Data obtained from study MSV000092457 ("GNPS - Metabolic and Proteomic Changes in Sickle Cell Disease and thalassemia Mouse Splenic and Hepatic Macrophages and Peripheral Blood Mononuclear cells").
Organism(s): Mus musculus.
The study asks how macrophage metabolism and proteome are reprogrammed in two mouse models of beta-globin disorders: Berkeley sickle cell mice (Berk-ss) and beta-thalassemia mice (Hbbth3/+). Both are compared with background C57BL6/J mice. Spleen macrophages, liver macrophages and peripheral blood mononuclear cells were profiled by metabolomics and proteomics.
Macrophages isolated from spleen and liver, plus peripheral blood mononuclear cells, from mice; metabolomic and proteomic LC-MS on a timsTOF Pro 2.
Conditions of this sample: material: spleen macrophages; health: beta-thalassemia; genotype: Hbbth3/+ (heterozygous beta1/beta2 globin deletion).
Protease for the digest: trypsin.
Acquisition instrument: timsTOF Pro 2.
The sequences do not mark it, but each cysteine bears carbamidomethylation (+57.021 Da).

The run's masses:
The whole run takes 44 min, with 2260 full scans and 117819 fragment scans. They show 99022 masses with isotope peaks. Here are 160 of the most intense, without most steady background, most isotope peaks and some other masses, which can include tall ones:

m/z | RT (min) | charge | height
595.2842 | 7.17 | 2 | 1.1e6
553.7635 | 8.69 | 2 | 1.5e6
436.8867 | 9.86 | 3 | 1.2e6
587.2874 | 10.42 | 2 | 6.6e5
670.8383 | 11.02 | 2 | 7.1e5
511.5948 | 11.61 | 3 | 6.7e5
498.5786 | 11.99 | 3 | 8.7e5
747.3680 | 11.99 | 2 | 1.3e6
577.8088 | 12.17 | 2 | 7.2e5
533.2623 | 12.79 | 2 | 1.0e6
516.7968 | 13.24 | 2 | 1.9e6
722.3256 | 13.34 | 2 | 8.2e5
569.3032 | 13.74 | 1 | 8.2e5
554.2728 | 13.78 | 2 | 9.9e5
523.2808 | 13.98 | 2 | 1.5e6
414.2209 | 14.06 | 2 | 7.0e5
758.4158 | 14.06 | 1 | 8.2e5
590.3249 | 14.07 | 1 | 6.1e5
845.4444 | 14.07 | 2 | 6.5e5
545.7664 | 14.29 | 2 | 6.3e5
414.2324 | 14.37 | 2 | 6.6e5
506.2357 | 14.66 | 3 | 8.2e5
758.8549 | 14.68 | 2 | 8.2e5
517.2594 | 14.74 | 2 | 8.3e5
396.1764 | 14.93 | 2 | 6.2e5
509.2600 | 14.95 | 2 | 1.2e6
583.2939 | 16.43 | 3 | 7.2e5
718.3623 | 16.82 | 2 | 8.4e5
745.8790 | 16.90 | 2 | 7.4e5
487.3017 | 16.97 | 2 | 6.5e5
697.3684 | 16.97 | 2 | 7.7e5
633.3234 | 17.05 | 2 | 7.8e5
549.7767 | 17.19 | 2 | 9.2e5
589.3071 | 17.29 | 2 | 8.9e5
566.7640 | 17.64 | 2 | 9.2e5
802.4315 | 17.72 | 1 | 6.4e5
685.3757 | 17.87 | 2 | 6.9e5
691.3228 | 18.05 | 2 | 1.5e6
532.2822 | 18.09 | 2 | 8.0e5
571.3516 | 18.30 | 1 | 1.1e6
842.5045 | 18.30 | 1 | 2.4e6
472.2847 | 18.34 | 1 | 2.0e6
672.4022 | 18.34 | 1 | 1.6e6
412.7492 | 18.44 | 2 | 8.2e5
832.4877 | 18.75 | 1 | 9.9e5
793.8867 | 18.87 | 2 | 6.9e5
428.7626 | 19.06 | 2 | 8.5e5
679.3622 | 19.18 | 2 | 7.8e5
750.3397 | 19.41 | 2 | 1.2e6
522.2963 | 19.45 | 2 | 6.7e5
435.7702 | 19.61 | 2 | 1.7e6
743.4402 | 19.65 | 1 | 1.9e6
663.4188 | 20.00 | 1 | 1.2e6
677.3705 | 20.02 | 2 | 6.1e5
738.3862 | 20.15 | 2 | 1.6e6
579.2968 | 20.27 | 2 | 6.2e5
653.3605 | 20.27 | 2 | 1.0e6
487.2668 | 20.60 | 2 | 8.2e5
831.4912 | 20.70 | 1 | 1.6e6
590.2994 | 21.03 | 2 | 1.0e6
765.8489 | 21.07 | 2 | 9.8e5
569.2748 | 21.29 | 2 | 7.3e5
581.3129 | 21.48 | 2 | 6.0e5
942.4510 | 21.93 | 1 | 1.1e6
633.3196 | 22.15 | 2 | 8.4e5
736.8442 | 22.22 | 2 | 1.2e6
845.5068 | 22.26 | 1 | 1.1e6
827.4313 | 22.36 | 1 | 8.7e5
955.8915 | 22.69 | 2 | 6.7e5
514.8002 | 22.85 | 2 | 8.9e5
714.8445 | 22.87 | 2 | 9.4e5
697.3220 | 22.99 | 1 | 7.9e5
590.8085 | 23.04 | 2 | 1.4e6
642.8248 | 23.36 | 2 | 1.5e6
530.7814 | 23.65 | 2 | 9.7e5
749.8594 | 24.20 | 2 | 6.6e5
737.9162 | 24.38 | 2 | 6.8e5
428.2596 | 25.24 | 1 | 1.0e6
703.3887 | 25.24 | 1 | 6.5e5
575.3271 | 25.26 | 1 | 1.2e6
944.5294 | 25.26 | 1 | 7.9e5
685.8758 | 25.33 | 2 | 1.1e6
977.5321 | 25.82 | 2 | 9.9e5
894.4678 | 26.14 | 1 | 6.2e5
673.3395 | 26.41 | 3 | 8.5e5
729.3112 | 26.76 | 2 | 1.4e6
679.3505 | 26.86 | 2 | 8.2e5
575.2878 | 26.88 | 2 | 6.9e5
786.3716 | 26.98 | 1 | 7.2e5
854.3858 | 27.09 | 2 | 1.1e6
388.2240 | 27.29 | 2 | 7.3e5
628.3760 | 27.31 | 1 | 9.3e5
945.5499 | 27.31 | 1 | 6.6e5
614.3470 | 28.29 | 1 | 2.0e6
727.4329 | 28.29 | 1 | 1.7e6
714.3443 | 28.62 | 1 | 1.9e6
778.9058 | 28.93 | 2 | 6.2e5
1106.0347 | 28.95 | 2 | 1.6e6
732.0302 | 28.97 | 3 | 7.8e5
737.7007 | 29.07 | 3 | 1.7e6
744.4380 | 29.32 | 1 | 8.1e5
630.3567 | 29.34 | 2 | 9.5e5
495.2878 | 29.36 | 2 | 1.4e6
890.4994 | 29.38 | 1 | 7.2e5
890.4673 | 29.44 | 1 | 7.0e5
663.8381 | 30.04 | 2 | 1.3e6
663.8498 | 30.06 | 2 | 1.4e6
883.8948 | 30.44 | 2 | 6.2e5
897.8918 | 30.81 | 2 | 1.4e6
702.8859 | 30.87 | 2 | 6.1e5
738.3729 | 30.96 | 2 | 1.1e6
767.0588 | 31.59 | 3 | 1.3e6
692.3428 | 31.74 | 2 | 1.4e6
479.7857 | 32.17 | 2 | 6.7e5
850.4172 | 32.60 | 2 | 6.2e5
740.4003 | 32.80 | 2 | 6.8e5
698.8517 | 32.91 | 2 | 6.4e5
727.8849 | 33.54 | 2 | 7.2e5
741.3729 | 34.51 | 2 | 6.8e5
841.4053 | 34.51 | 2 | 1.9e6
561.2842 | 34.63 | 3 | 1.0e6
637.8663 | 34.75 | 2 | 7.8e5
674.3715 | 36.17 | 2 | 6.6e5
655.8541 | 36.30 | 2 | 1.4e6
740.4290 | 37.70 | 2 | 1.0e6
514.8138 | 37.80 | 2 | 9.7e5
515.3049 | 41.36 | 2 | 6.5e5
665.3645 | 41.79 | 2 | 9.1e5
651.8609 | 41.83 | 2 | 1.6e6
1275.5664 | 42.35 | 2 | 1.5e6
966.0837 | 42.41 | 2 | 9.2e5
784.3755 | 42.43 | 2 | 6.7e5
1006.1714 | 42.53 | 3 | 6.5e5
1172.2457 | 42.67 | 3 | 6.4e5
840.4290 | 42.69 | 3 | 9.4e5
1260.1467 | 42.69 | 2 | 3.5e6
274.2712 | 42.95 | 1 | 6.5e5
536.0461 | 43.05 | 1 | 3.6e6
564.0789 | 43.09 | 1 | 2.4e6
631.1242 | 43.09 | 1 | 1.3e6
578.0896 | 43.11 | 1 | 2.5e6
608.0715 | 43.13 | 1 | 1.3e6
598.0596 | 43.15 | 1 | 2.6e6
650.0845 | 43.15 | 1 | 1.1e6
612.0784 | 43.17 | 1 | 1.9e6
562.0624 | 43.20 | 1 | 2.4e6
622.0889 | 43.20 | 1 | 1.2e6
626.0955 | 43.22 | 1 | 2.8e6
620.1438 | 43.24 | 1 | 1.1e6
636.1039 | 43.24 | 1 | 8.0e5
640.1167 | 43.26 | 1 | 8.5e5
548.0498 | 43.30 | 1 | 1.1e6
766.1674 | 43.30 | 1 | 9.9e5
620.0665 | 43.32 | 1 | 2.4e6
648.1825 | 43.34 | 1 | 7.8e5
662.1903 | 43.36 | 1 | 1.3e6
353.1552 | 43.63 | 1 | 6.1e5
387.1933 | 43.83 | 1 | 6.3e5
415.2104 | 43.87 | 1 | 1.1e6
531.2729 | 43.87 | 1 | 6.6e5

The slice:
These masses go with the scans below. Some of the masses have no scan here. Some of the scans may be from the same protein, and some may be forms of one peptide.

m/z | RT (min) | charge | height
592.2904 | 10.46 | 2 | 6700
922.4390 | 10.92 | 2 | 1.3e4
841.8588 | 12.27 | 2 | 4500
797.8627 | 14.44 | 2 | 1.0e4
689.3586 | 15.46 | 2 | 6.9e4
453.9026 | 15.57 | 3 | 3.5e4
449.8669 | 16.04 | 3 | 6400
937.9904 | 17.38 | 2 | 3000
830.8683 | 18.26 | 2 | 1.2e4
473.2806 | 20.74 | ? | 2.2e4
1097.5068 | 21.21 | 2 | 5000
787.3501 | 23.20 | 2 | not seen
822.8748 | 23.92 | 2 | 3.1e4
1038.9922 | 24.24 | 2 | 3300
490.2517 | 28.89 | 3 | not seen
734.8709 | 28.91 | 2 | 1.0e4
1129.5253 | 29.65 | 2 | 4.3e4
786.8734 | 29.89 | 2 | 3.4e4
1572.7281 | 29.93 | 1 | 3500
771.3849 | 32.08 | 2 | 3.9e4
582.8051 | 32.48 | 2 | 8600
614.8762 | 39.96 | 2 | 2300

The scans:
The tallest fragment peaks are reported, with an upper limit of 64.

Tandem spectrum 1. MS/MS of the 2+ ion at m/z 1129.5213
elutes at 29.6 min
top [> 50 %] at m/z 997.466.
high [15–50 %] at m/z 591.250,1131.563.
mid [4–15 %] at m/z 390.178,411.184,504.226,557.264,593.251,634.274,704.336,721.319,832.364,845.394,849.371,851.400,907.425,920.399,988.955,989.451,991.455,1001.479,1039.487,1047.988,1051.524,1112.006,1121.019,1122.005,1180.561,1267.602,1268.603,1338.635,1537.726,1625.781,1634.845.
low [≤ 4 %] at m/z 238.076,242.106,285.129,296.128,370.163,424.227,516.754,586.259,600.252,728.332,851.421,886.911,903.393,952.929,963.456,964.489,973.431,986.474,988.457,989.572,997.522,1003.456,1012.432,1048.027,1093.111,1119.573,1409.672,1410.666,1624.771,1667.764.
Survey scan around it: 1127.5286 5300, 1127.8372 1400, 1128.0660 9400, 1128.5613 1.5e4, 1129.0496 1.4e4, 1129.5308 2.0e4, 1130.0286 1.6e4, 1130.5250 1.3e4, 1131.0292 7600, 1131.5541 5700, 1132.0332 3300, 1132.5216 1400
Call: YTPSGQSGAAASESLFISNHAY (prob. 0.99)
Marked peaks: y3 = 390.178 | y4 = 504.226 | y5 = 591.250 | b6 = 634.274 | y6 = 704.336 | b7 = 721.319 | b9 = 849.371 | y7 = 851.400 | b10-NH3 = 903.393 | b10 = 920.399 | a11 = 963.456 | y8 = 964.489 | b11-H2O = 973.431 | y20-H2O++ = 988.457 | y20-NH3++ = 988.955 | y20-NH3++ 13C = 989.451 | b11 = 991.455 | y20++ = 997.466 | b20++ = 1003.456 | y21-NH3++ = 1039.487 | y21++ = 1047.988 | y9 = 1051.524 | precursor-NH3++ = 1121.019 | y10 = 1180.561 | y11 = 1267.602 | y11 13C = 1268.603 | y12 = 1338.635 | y13 = 1409.672 | y13 13C = 1410.666 | y15 = 1537.726 | y16 = 1624.771 | y16 13C = 1625.781 | b17 = 1667.764

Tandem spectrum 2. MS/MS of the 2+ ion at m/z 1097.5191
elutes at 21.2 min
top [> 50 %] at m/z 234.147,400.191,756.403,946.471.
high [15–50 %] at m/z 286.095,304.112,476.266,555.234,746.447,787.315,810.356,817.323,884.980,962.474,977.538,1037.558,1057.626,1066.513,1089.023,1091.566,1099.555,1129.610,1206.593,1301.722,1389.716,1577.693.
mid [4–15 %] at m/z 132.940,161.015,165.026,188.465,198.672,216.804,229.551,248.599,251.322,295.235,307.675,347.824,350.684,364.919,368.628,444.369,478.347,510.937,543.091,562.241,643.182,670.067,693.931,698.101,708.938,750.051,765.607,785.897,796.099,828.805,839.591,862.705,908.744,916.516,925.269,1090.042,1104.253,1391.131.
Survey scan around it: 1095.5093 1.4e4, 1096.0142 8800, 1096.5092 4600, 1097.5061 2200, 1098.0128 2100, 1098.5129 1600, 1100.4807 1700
Call: SSEVGTDEALDDTQKAAELSK (prob. 0.90)
Marked peaks: y2 = 234.147 | b3 = 304.112 | y4 = 476.266 | y7 = 746.447 | b8-H2O = 787.315 | precursor-NH3++ = 1089.023 | y13 = 1389.716

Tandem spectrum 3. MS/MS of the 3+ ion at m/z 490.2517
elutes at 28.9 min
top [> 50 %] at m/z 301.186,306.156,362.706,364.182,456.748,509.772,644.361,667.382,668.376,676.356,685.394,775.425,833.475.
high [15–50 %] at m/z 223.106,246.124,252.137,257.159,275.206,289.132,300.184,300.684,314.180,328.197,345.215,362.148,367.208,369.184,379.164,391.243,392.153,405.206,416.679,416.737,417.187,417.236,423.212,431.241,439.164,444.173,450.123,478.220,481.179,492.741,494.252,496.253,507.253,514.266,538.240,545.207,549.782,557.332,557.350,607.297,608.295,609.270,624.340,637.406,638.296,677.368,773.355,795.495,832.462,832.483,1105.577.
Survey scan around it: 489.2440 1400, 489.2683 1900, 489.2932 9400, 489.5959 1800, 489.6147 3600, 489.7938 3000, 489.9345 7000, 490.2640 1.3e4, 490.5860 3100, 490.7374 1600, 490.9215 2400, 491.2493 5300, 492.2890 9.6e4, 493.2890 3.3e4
Call: SYLSWFQQKPGK (prob. 0.99)
Marked peaks: a2 = 223.106 | y3 = 301.186 | b3 = 364.182 | y7++ = 416.737 | y8++ = 509.772 | y5 = 557.332 | y6-NH3 = 668.376 | y6 = 685.394 | y7 = 832.462 | y9 = 1105.577

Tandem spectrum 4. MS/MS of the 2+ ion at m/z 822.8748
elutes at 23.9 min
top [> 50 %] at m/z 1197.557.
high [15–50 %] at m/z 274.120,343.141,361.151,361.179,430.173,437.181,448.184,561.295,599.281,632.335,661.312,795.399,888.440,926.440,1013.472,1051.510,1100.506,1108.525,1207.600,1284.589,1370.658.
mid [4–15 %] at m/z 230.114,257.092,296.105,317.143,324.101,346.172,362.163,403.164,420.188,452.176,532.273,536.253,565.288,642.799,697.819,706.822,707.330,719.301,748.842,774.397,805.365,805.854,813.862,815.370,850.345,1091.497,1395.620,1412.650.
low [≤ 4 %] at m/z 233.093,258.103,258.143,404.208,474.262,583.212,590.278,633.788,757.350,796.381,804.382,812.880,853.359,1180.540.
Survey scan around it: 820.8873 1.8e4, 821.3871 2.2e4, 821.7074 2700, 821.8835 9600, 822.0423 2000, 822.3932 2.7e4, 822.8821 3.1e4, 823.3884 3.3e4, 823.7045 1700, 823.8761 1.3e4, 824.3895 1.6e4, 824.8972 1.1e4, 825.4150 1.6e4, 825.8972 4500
Call: MTQSPSSMYASLGER (prob. 0.99)
Marked peaks: int(TQ) = 230.114 | b2 = 233.093 | int(SLG) = 258.143 | int(TQS) = 317.143 | b3-H2O = 343.141 | b3 = 361.151 | y3 = 361.179 | int(PSSM) = 403.164 | a4 = 420.188 | b4-H2O = 430.173 | b4 = 448.184 | y4 = 474.262 | y5 = 561.295 | y11-H2O++ = 590.278 | y11++ = 599.281 | y6 = 632.335 | y12-H2O++ = 633.788 | y12++ = 642.799 | y13-H2O++ = 697.819 | y13++ = 706.822 | y13++ 13C = 707.330 | b7 = 719.301 | y14-NH3++ = 748.842 | y14++ = 757.350 | y7 = 795.399 | precursor-H2O++ = 813.862 | b8 = 850.345 | y8 = 926.440 | y9 = 1013.472 | y10 = 1100.506 | y11-NH3 = 1180.540 | y11 = 1197.557 | y12 = 1284.589 | y13-NH3 = 1395.620 | y13 = 1412.650
Likely co-fragmented peptide: LCYVGYNIEQEQK [z=2] - b2 = 274.120 | b3 = 437.181 | y4 = 532.273 | b4 = 536.253 | y5 = 661.312 | y6 = 774.397 | y7 = 888.440 | y8 = 1051.510 | y9 = 1108.525 | y10 = 1207.600 | y11 = 1370.658

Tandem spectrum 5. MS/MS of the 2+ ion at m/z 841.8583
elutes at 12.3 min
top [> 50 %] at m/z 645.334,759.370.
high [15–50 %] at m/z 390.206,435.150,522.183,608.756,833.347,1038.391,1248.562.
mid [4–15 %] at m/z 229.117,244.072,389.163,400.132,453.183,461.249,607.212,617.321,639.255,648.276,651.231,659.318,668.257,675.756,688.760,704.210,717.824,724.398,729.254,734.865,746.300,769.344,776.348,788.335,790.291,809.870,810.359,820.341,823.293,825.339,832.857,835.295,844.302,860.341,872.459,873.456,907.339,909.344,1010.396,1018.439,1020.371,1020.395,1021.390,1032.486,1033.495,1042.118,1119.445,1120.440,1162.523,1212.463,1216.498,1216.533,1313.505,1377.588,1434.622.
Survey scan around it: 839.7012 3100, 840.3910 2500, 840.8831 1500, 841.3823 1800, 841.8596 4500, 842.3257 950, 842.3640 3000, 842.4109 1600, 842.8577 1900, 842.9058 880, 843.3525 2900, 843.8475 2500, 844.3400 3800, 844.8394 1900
Call: M(+15.99)TGESECLNPSAQSR (prob. 0.99)
Marked peaks: y3 = 390.206 | b4 = 435.150 | y4 = 461.249 | b5 = 522.183 | y6 = 645.334 | b6 = 651.231 | y13++ = 717.824 | y7 = 759.370 | precursor-H2O++ = 832.857 | precursor-NH3++ = 833.347 | b8-CH4SO = 860.341 | y8 = 872.459 | a9 = 1010.396 | b9-H2O = 1020.371 | y9 = 1032.486 | b9 = 1038.391 | y11 = 1248.562 | y12 = 1377.588 | y13 = 1434.622

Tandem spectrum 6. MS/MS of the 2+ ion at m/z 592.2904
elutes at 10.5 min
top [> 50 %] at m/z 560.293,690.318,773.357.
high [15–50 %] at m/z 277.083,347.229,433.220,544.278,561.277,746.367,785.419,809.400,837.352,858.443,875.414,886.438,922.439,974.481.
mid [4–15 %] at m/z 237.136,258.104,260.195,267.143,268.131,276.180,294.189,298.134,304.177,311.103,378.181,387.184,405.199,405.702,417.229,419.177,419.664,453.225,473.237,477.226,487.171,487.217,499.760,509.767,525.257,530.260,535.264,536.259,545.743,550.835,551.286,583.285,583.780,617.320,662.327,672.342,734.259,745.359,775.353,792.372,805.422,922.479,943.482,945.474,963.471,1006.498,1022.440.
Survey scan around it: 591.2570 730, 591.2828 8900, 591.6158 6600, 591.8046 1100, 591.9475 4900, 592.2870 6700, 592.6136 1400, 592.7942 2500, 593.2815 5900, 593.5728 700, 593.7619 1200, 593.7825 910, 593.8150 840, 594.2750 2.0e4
Call: RFEQEM(+15.99)LSK (prob. 0.99)
Marked peaks: a2 = 276.180 | b2 = 304.177 | y3 = 347.229 | b6++ = 419.177 | b3 = 433.220 | precursor-CH4SO++ = 560.293 | b4 = 561.277 | precursor-H2O++ = 583.285 | precursor-NH3++ = 583.780 | a5 = 662.327 | b5 = 690.318 | b6-CH4SO = 773.357 | b6 = 837.352 | b7-CH4SO = 886.438 | y8-CH4SO = 963.471

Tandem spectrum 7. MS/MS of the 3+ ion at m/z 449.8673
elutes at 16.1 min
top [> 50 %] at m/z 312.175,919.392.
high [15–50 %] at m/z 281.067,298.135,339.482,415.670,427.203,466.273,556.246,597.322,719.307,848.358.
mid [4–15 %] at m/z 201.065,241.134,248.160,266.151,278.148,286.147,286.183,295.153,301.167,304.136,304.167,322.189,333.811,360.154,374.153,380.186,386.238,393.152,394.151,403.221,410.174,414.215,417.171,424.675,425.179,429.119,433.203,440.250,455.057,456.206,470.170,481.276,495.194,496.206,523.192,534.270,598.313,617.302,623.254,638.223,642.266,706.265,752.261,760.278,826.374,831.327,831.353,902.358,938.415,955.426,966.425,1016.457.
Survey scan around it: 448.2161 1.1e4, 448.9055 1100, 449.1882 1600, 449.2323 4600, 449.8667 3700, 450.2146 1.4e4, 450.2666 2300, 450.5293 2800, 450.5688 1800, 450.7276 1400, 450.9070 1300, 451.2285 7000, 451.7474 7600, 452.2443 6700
Call: none found

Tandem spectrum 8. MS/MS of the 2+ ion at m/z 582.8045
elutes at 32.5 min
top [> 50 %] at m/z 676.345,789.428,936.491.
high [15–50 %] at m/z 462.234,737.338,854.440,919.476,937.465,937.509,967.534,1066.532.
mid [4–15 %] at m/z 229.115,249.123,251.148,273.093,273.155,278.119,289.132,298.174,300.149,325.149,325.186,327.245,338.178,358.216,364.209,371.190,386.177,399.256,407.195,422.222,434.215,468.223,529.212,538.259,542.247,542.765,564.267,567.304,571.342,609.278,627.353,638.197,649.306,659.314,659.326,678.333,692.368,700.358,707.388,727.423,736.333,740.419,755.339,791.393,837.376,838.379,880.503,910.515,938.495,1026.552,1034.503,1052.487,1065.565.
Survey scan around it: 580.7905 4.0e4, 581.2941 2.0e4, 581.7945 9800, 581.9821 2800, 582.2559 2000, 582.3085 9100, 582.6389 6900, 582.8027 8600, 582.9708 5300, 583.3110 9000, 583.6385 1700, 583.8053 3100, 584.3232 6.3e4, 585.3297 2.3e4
Call: VEFILEQMR (prob. 0.99)
Marked peaks: b2 = 229.115 | y2-NH3 = 289.132 | int(LEQ) = 371.190 | y3 = 434.215 | y5-NH3 = 659.314 | y5 = 676.345 | y6 = 789.428 | y7-NH3 = 919.476 | y7 = 936.491

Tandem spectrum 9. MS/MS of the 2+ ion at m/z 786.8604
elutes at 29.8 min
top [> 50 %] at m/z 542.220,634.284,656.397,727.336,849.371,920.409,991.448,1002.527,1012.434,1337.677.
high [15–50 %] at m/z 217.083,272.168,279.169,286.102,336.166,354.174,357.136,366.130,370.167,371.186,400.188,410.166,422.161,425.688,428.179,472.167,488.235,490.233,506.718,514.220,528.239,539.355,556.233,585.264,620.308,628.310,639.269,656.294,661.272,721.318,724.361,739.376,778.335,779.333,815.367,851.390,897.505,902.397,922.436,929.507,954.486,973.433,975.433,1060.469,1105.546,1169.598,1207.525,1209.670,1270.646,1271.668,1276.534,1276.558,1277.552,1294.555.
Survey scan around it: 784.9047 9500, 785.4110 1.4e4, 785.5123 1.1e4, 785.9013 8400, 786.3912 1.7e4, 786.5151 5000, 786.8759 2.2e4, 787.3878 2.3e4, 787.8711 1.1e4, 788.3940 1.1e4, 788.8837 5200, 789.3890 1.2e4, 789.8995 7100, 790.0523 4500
Against scan 1, the neutral mass is about 685.32 Da lighter. Shared peaks include that scan's b6, b7, b9, b10 and b11. Shifted by that mass: scan 1's y8 to 279.169 (y2 here), y13 to 724.361 (y7 here).
Call: YTPSGQSGAAASESLF (prob. 0.99)
Marked peaks: y2 = 279.169 | b6 = 634.284 | b7 = 721.318 | y7 = 724.361 | b8 = 778.335 | b9 = 849.371 | b10-H2O = 902.397 | b10 = 920.409 | b11-H2O = 973.433 | b11 = 991.448 | b12-H2O = 1060.469 | b13 = 1207.525 | b14-H2O = 1276.534 | b14 = 1294.555

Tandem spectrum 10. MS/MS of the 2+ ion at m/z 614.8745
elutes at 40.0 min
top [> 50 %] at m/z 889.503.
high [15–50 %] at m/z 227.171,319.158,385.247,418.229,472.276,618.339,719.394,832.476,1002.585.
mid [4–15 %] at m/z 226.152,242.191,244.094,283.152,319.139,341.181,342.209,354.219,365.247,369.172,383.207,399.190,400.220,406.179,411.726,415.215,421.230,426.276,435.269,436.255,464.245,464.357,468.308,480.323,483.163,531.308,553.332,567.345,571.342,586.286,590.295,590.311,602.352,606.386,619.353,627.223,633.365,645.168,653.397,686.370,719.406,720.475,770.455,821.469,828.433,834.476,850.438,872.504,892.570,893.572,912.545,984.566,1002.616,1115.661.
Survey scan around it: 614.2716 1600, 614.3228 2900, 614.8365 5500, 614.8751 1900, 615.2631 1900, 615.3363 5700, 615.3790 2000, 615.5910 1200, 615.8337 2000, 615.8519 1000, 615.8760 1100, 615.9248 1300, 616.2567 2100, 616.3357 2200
Call: LLLGLTSLVDGK (prob. 0.99)
Marked peaks: b2 = 227.171 | y3 = 319.158 | y4-H2O = 400.220 | int(SLVD) = 415.215 | y4 = 418.229 | y9-H2O++ = 436.255 | y5 = 531.308 | y6 = 618.339 | y7 = 719.394 | y8 = 832.476 | y9 = 889.503 | b9-H2O = 892.570 | y10-H2O = 984.566 | y10 = 1002.585 | y11 = 1115.661

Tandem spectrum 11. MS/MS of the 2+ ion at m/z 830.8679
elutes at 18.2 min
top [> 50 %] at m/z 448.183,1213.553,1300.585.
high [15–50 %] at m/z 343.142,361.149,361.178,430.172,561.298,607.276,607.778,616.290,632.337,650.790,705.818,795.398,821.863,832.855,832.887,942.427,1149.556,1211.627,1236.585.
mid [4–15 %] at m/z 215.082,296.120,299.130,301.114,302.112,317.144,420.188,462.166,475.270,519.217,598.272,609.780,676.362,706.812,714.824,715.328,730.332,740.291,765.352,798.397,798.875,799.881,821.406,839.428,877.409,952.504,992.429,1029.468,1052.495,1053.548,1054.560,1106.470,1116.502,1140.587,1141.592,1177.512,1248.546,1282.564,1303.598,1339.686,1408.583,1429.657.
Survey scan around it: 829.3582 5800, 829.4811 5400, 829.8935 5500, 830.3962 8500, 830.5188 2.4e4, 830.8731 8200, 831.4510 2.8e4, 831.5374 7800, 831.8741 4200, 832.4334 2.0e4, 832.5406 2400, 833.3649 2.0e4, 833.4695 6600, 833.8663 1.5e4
Against scan 4, the neutral mass is about 15.99 Da heavier. The peaks in common include that scan's b3, b4, y3, y5, y6 and y7. Moved by the same mass, divided by the ion's charge: scan 4's y8 to 942.427, y9 to 1029.468, y10 to 1116.502, y11 to 1213.553, y11++ to 607.276.
Call: MTQSPSSM(+15.99)YASLGER (prob. 0.99)
Marked peaks: b2-H2O = 215.082 | int(TQS) = 317.144 | b3-H2O = 343.142 | b3 = 361.149 | y3 = 361.178 | a4 = 420.188 | b4-H2O = 430.172 | b4 = 448.183 | y5 = 561.298 | y11-H2O++ = 598.272 | y11++ = 607.276 | y11++ 13C = 607.778 | y6 = 632.337 | y12++ = 650.790 | y13-H2O++ = 705.818 | y13++ = 714.824 | y13++ 13C = 715.328 | y14++ = 765.352 | y7 = 795.398 | precursor-H2O++ = 821.863 | y8 = 942.427 | y9 = 1029.468 | y10-CH4SO = 1052.495 | y10 = 1116.502 | y11-CH4SO = 1149.556 | y11 = 1213.553 | y12-CH4SO = 1236.585 | b12-H2O = 1282.564 | y12 = 1300.585
Likely co-fragmented peptide: M(+15.99)ATQASTLYSNNITK [z=2] - y6 = 676.362 | y7 = 839.428 | y8 = 952.504 | y9 = 1053.548 | y10 = 1140.587 | y11 = 1211.627 | y12 = 1339.686

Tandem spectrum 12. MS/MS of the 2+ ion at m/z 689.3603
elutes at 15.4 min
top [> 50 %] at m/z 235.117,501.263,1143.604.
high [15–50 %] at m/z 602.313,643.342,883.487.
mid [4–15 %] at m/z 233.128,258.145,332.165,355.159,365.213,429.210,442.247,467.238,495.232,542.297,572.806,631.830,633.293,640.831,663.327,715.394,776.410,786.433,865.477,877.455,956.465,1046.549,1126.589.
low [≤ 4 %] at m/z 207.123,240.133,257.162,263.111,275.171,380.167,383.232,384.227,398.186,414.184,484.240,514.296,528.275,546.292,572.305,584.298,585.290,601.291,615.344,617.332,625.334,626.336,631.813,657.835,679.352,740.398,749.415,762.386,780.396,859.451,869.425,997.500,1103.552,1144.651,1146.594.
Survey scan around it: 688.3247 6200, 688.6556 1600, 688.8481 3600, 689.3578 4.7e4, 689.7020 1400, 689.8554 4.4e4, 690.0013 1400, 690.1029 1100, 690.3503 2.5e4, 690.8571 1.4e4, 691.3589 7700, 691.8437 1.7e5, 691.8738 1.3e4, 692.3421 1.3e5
Call: PHPYPALTPEQK (prob. 0.99)
Marked peaks: a2 = 207.123 | b2 = 235.117 | y2-H2O = 257.162 | y2-NH3 = 258.145 | y2 = 275.171 | b6++ = 332.165 | int(PEQ) = 355.159 | int(PYPA) = 429.210 | y8++ = 442.247 | a4 = 467.238 | y4-NH3 = 484.240 | b4 = 495.232 | y4 = 501.263 | int(PYPAL) = 542.297 | y10++ = 572.305 | y5-H2O = 584.298 | y5-NH3 = 585.290 | y5 = 602.313 | y11-H2O++ = 631.830 | y11++ = 640.831 | int(PYPALT) = 643.342 | b6 = 663.327 | y6 = 715.394 | b7 = 776.410 | y7 = 786.433 | b8-H2O = 859.451 | y8-H2O = 865.477 | b8 = 877.455 | y8 = 883.487 | y9 = 1046.549 | b10 = 1103.552 | y10 = 1143.604

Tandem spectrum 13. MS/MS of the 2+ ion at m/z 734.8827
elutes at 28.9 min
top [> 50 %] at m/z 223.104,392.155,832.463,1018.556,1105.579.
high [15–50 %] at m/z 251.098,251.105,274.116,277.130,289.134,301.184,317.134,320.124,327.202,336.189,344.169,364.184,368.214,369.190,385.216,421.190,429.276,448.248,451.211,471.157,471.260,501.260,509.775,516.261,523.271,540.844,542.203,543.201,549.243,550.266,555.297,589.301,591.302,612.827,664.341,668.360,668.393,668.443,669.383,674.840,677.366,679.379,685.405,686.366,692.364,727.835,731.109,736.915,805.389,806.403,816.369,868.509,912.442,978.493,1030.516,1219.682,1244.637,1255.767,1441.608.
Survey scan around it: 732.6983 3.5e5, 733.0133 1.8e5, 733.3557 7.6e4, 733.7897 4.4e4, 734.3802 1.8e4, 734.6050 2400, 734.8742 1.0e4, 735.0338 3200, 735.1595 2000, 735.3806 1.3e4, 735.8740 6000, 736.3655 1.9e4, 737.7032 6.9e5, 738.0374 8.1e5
Same neutral mass as scan 3, in a different charge state and at about the same time. Shared peaks include that scan's b3, y3, y6, y7, y8++ and y9.
Call: SYLSWFQQKPGK (prob. 0.99)
Marked peaks: a2 = 223.104 | b2 = 251.105 | y3 = 301.184 | a3 = 336.189 | b3 = 364.184 | int(QQK) = 385.216 | y4 = 429.276 | b4 = 451.211 | y8-NH3++ = 501.260 | y8++ = 509.775 | int(SWFQ) = 549.243 | int(YLSW) = 550.266 | y6-NH3 = 668.360 | y6 = 685.405 | y7 = 832.463 | b7 = 912.442 | y8 = 1018.556 | y9 = 1105.579

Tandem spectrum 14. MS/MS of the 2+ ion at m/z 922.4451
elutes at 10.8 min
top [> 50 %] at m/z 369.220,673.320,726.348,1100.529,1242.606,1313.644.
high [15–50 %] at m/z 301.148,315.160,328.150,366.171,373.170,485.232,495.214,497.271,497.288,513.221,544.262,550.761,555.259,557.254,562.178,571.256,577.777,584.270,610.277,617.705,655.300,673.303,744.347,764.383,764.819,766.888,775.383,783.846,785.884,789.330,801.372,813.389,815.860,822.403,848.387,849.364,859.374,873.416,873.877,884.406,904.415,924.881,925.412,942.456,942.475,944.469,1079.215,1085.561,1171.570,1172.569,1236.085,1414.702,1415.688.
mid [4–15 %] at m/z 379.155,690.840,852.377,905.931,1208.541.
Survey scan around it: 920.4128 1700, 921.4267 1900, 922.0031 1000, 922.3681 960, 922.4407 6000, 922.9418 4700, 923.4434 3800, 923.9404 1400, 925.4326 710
Call: EAAGTTAAAGTGGTTEQPPR (prob. 0.99)
Marked peaks: int(AAGT) = 301.148 | y3 = 369.220 | y4 = 497.288 | b6-H2O = 513.221 | y11++ = 550.761 | y12-NH3++ = 577.777 | b7-H2O = 584.270 | b8-H2O = 655.300 | b8 = 673.320 | b9-H2O = 726.348 | b9 = 744.347 | b10 = 801.372 | y18-H2O++ = 813.389 | y18++ = 822.403 | b11-H2O = 884.406 | y9 = 942.456 | y11 = 1100.529 | y12 = 1171.570 | y12 13C = 1172.569 | y13 = 1242.606 | y14 = 1313.644 | y15 = 1414.702

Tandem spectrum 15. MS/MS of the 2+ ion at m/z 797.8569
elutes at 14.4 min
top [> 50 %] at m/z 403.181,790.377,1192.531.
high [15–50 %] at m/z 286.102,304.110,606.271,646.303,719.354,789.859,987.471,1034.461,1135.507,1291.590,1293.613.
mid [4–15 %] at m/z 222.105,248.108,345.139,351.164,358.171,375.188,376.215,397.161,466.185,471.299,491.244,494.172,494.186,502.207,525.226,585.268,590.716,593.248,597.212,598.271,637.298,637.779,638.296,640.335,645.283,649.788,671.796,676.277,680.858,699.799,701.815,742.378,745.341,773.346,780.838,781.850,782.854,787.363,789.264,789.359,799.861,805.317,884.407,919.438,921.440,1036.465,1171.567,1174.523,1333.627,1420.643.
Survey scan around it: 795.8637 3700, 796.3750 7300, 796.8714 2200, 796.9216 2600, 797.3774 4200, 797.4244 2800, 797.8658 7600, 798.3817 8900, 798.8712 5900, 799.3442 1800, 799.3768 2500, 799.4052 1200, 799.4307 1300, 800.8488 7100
Call: SSEVGTDEALDDTQK (prob. 0.99)
Marked peaks: b3-H2O = 286.102 | b3 = 304.110 | int(DTQ) = 345.139 | a4 = 375.188 | y3 = 376.215 | b4 = 403.181 | y4 = 491.244 | y5 = 606.271 | y12-H2O++ = 637.298 | y12++ = 646.303 | b7 = 676.277 | y13-H2O++ = 701.815 | y6 = 719.354 | y14-H2O++ = 745.341 | b8 = 805.317 | y8 = 919.438 | y9 = 1034.461 | y10 = 1135.507 | y11-H2O = 1174.523 | y11 = 1192.531 | y12 = 1291.590 | y13 = 1420.643

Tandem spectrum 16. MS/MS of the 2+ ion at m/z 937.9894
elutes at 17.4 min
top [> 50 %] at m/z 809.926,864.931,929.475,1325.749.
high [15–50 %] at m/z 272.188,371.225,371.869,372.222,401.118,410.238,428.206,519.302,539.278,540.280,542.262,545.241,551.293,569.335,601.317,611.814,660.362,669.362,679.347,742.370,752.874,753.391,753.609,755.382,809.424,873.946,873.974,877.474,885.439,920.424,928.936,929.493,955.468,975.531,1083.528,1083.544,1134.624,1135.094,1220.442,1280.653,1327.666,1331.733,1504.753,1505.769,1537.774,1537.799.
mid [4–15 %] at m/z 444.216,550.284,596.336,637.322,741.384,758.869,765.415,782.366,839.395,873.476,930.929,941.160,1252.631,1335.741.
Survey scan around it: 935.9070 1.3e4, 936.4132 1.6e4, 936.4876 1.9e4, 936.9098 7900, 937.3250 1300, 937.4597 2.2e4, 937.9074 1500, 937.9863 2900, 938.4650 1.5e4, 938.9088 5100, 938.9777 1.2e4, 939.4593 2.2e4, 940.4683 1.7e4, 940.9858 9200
Call: EKLPQPVQVDPVTHCK (prob. 0.99)
Marked peaks: b3 = 371.225 | int(PVQVD) = 539.278 | y9++ = 542.262 | y4 = 545.241 | b5 = 596.336 | y6 = 741.384 | y13++ = 752.874 | y14++ = 809.424 | b15++ = 864.931 | y15++ = 873.476 | y15++ 13C = 873.974 | precursor-NH3++ = 929.475 | y8 = 955.468 | y9 = 1083.528 | b10 = 1134.624 | y13 = 1504.753

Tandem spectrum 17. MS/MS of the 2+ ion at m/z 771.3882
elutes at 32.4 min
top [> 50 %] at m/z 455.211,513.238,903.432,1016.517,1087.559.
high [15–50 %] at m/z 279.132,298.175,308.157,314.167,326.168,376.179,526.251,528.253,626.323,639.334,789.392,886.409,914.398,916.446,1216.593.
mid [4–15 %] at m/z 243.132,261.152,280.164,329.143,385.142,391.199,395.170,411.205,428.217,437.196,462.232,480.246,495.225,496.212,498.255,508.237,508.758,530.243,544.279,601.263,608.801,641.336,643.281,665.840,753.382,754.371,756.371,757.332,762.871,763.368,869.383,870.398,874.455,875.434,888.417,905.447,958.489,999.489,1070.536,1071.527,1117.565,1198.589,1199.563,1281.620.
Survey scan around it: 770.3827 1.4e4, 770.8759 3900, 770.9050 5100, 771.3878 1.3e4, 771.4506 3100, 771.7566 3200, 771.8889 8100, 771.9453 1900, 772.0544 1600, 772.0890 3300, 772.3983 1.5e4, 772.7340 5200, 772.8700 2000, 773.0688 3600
Call: (-17.03)-QTLEALNYLHDNK (prob. 0.99)
Marked peaks: int(LE) = 243.132 | y2 = 261.152 | a3 = 298.175 | b3-H2O = 308.157 | b3 = 326.168 | y3 = 376.179 | int(LNY) = 391.199 | b4-H2O = 437.196 | b4 = 455.211 | int(ALNY) = 462.232 | y4-H2O = 495.225 | y4-NH3 = 496.212 | a5 = 498.255 | b5-H2O = 508.237 | y8++ = 508.758 | y4 = 513.238 | b5 = 526.251 | int(NYLH) = 528.253 | y9++ = 544.279 | y10++ = 608.801 | y5 = 626.323 | b6 = 639.334 | b7 = 753.382 | precursor-NH3++ = 762.871 | precursor-NH3++ 13C = 763.368 | y6 = 789.392 | y7-NH3 = 886.409 | y7 = 903.432 | b8 = 916.446 | y8-NH3 = 999.489 | y8 = 1016.517 | y9-NH3 = 1070.536 | y9 = 1087.559 | y10-H2O = 1198.589 | y10-NH3 = 1199.563 | y10 = 1216.593 | b11 = 1281.620

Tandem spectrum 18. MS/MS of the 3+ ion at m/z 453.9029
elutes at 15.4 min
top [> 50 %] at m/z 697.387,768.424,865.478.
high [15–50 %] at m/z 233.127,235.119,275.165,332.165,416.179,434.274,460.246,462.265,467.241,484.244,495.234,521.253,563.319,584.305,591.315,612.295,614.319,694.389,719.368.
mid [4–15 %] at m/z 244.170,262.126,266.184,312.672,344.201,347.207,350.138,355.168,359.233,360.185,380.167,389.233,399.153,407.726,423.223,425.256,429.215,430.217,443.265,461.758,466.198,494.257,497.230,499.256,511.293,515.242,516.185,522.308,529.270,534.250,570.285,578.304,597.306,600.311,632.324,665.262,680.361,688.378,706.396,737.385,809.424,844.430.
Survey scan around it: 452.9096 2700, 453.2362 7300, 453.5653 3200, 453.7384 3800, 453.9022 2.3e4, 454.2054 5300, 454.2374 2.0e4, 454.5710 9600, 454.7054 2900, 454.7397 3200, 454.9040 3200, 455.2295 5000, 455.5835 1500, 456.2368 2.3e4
Call: PHPYPALT(-18.01)PEQK (prob. 0.30) / PHPYPALTPE(-18.01)QK (prob. 0.10) / another sequence or form (prob. 0.60)
Positional isomers that this scan does not fully resolve.
Marked peaks (top candidate): b2 = 235.119 | b6++ = 332.165 | int(LT(-18.01)PE) = 423.223 | int(PYPA) = 429.215 | a4 = 467.241 | y4-NH3 = 484.244 | b4 = 495.234 | y5 = 584.305 | int(PALT(-18.01)PE) = 591.315 | y6-NH3 = 680.361 | y6 = 697.387 | y7 = 768.424 | y8 = 865.478

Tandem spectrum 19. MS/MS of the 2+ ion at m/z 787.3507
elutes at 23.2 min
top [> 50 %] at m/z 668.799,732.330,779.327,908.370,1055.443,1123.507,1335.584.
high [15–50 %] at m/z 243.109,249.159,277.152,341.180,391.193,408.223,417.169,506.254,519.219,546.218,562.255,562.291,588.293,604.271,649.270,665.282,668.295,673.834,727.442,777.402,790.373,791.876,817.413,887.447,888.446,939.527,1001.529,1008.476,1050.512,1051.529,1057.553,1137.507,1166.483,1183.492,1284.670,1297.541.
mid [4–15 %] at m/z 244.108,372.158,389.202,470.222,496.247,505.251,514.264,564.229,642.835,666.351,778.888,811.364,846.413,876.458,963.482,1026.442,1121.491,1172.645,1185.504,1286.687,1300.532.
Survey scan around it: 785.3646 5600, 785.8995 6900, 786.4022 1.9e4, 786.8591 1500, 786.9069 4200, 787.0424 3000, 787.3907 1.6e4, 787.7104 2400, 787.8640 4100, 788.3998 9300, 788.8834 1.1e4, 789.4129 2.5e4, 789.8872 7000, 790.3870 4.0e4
Call: YLNQFENCCGLR (prob. 0.99)
Marked peaks: a2 = 249.159 | b2 = 277.152 | b3 = 391.193 | y4 = 505.251 | y8-H2O++ = 519.219 | y10++ = 649.270 | y5 = 665.282 | y6 = 779.327 | y7 = 908.370 | y8 = 1055.443 | y9-NH3 = 1166.483 | y9 = 1183.492 | y10 = 1297.541
Likely co-fragmented peptide: GAGTGGLGLAVEGPSEAK [z=2] - y6 = 588.293 | y9 = 887.447 | y11 = 1057.553 | y14 = 1284.670

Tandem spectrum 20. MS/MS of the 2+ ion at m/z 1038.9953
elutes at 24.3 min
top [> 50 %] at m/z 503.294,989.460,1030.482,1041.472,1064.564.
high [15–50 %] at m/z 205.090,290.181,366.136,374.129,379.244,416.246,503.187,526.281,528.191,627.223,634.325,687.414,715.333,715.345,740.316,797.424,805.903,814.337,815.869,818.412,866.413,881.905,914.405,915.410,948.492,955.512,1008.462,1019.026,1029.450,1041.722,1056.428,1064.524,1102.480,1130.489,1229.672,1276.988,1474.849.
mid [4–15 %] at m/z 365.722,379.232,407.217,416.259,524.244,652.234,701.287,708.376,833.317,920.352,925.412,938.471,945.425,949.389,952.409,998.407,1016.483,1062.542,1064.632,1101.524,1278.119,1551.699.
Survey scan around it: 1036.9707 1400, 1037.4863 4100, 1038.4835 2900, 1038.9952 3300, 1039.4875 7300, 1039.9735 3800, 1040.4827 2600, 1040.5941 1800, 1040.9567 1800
Call: VPTVECNNTNTCALSGLAR (prob. 0.90)
Marked peaks: b4-H2O = 379.232 | y4 = 416.259 | y5 = 503.294 | b5 = 526.281 | y7 = 687.414 | int(PTVECN) = 701.287 | y16-NH3++ = 881.905 | b8 = 914.405 | b8 13C = 915.410 | y9 = 948.492 | y18++ = 989.460 | precursor-NH3++ = 1030.482 | y10 = 1062.542 | y14 = 1551.699

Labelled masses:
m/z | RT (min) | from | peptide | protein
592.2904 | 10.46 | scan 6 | RFEQEM(+15.99)LSK | Slk
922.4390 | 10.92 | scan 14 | EAAGTTAAAGTGGTTEQPPR | Sart1
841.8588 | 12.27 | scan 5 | M(+15.99)TGESECLNPSAQSR | Slk
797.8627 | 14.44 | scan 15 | SSEVGTDEALDDTQK | Slk
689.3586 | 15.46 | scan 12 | PHPYPALTPEQK | Aldoa
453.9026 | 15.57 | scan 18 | PHPYPALT(-18.01)PEQK (only a guess) | Aldoa, if the peptide is right
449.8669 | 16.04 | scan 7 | unknown | -
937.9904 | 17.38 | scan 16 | EKLPQPVQVDPVTHCK | Itgb1
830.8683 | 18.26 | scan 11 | MTQSPSSM(+15.99)YASLGER | a variant or close relative of Igkv8-30
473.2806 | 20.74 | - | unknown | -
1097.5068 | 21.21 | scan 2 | SSEVGTDEALDDTQKAAELSK | Slk
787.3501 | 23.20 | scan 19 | YLNQFENCCGLR | Ikbkb
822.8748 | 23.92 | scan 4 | MTQSPSSMYASLGER | a variant or close relative of Igkv8-30
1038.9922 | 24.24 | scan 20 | VPTVECNNTNTCALSGLAR | Rab3il1
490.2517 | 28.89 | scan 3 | SYLSWFQQKPGK | a variant or close relative of Igkv8-30
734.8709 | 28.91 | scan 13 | SYLSWFQQKPGK | a variant or close relative of Igkv8-30
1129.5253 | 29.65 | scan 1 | YTPSGQSGAAASESLFISNHAY | Aldoa
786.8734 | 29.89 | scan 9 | YTPSGQSGAAASESLF | Aldoa
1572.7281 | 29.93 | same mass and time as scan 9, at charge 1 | YTPSGQSGAAASESLF | Aldoa
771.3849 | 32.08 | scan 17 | (-17.03)-QTLEALNYLHDNK | Slk
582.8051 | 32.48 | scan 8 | VEFILEQMR | Psmd12
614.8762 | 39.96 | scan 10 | LLLGLTSLVDGK | Dennd4a

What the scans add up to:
- Scans 1, 9 and 12: 3 peptides of Fructose-bisphosphate aldolase A (Aldoa, P05064). These scans cover residues 2-13 and 343-364 of its 364 residues. Scan 18 may belong here too.
- Scans 2, 5, 6, 15 and 17: 5 peptides of STE20-like serine/threonine-protein kinase (Slk, O54988). These scans cover residues 138-150, 542-562, 860-868 and 1204-1218 of its 1233 residues.
- Scans 3, 4, 11 and 13: 2 peptides of ENSMUSG00000076577 protein (Igkv8-30, Q52L64) or of its close relatives.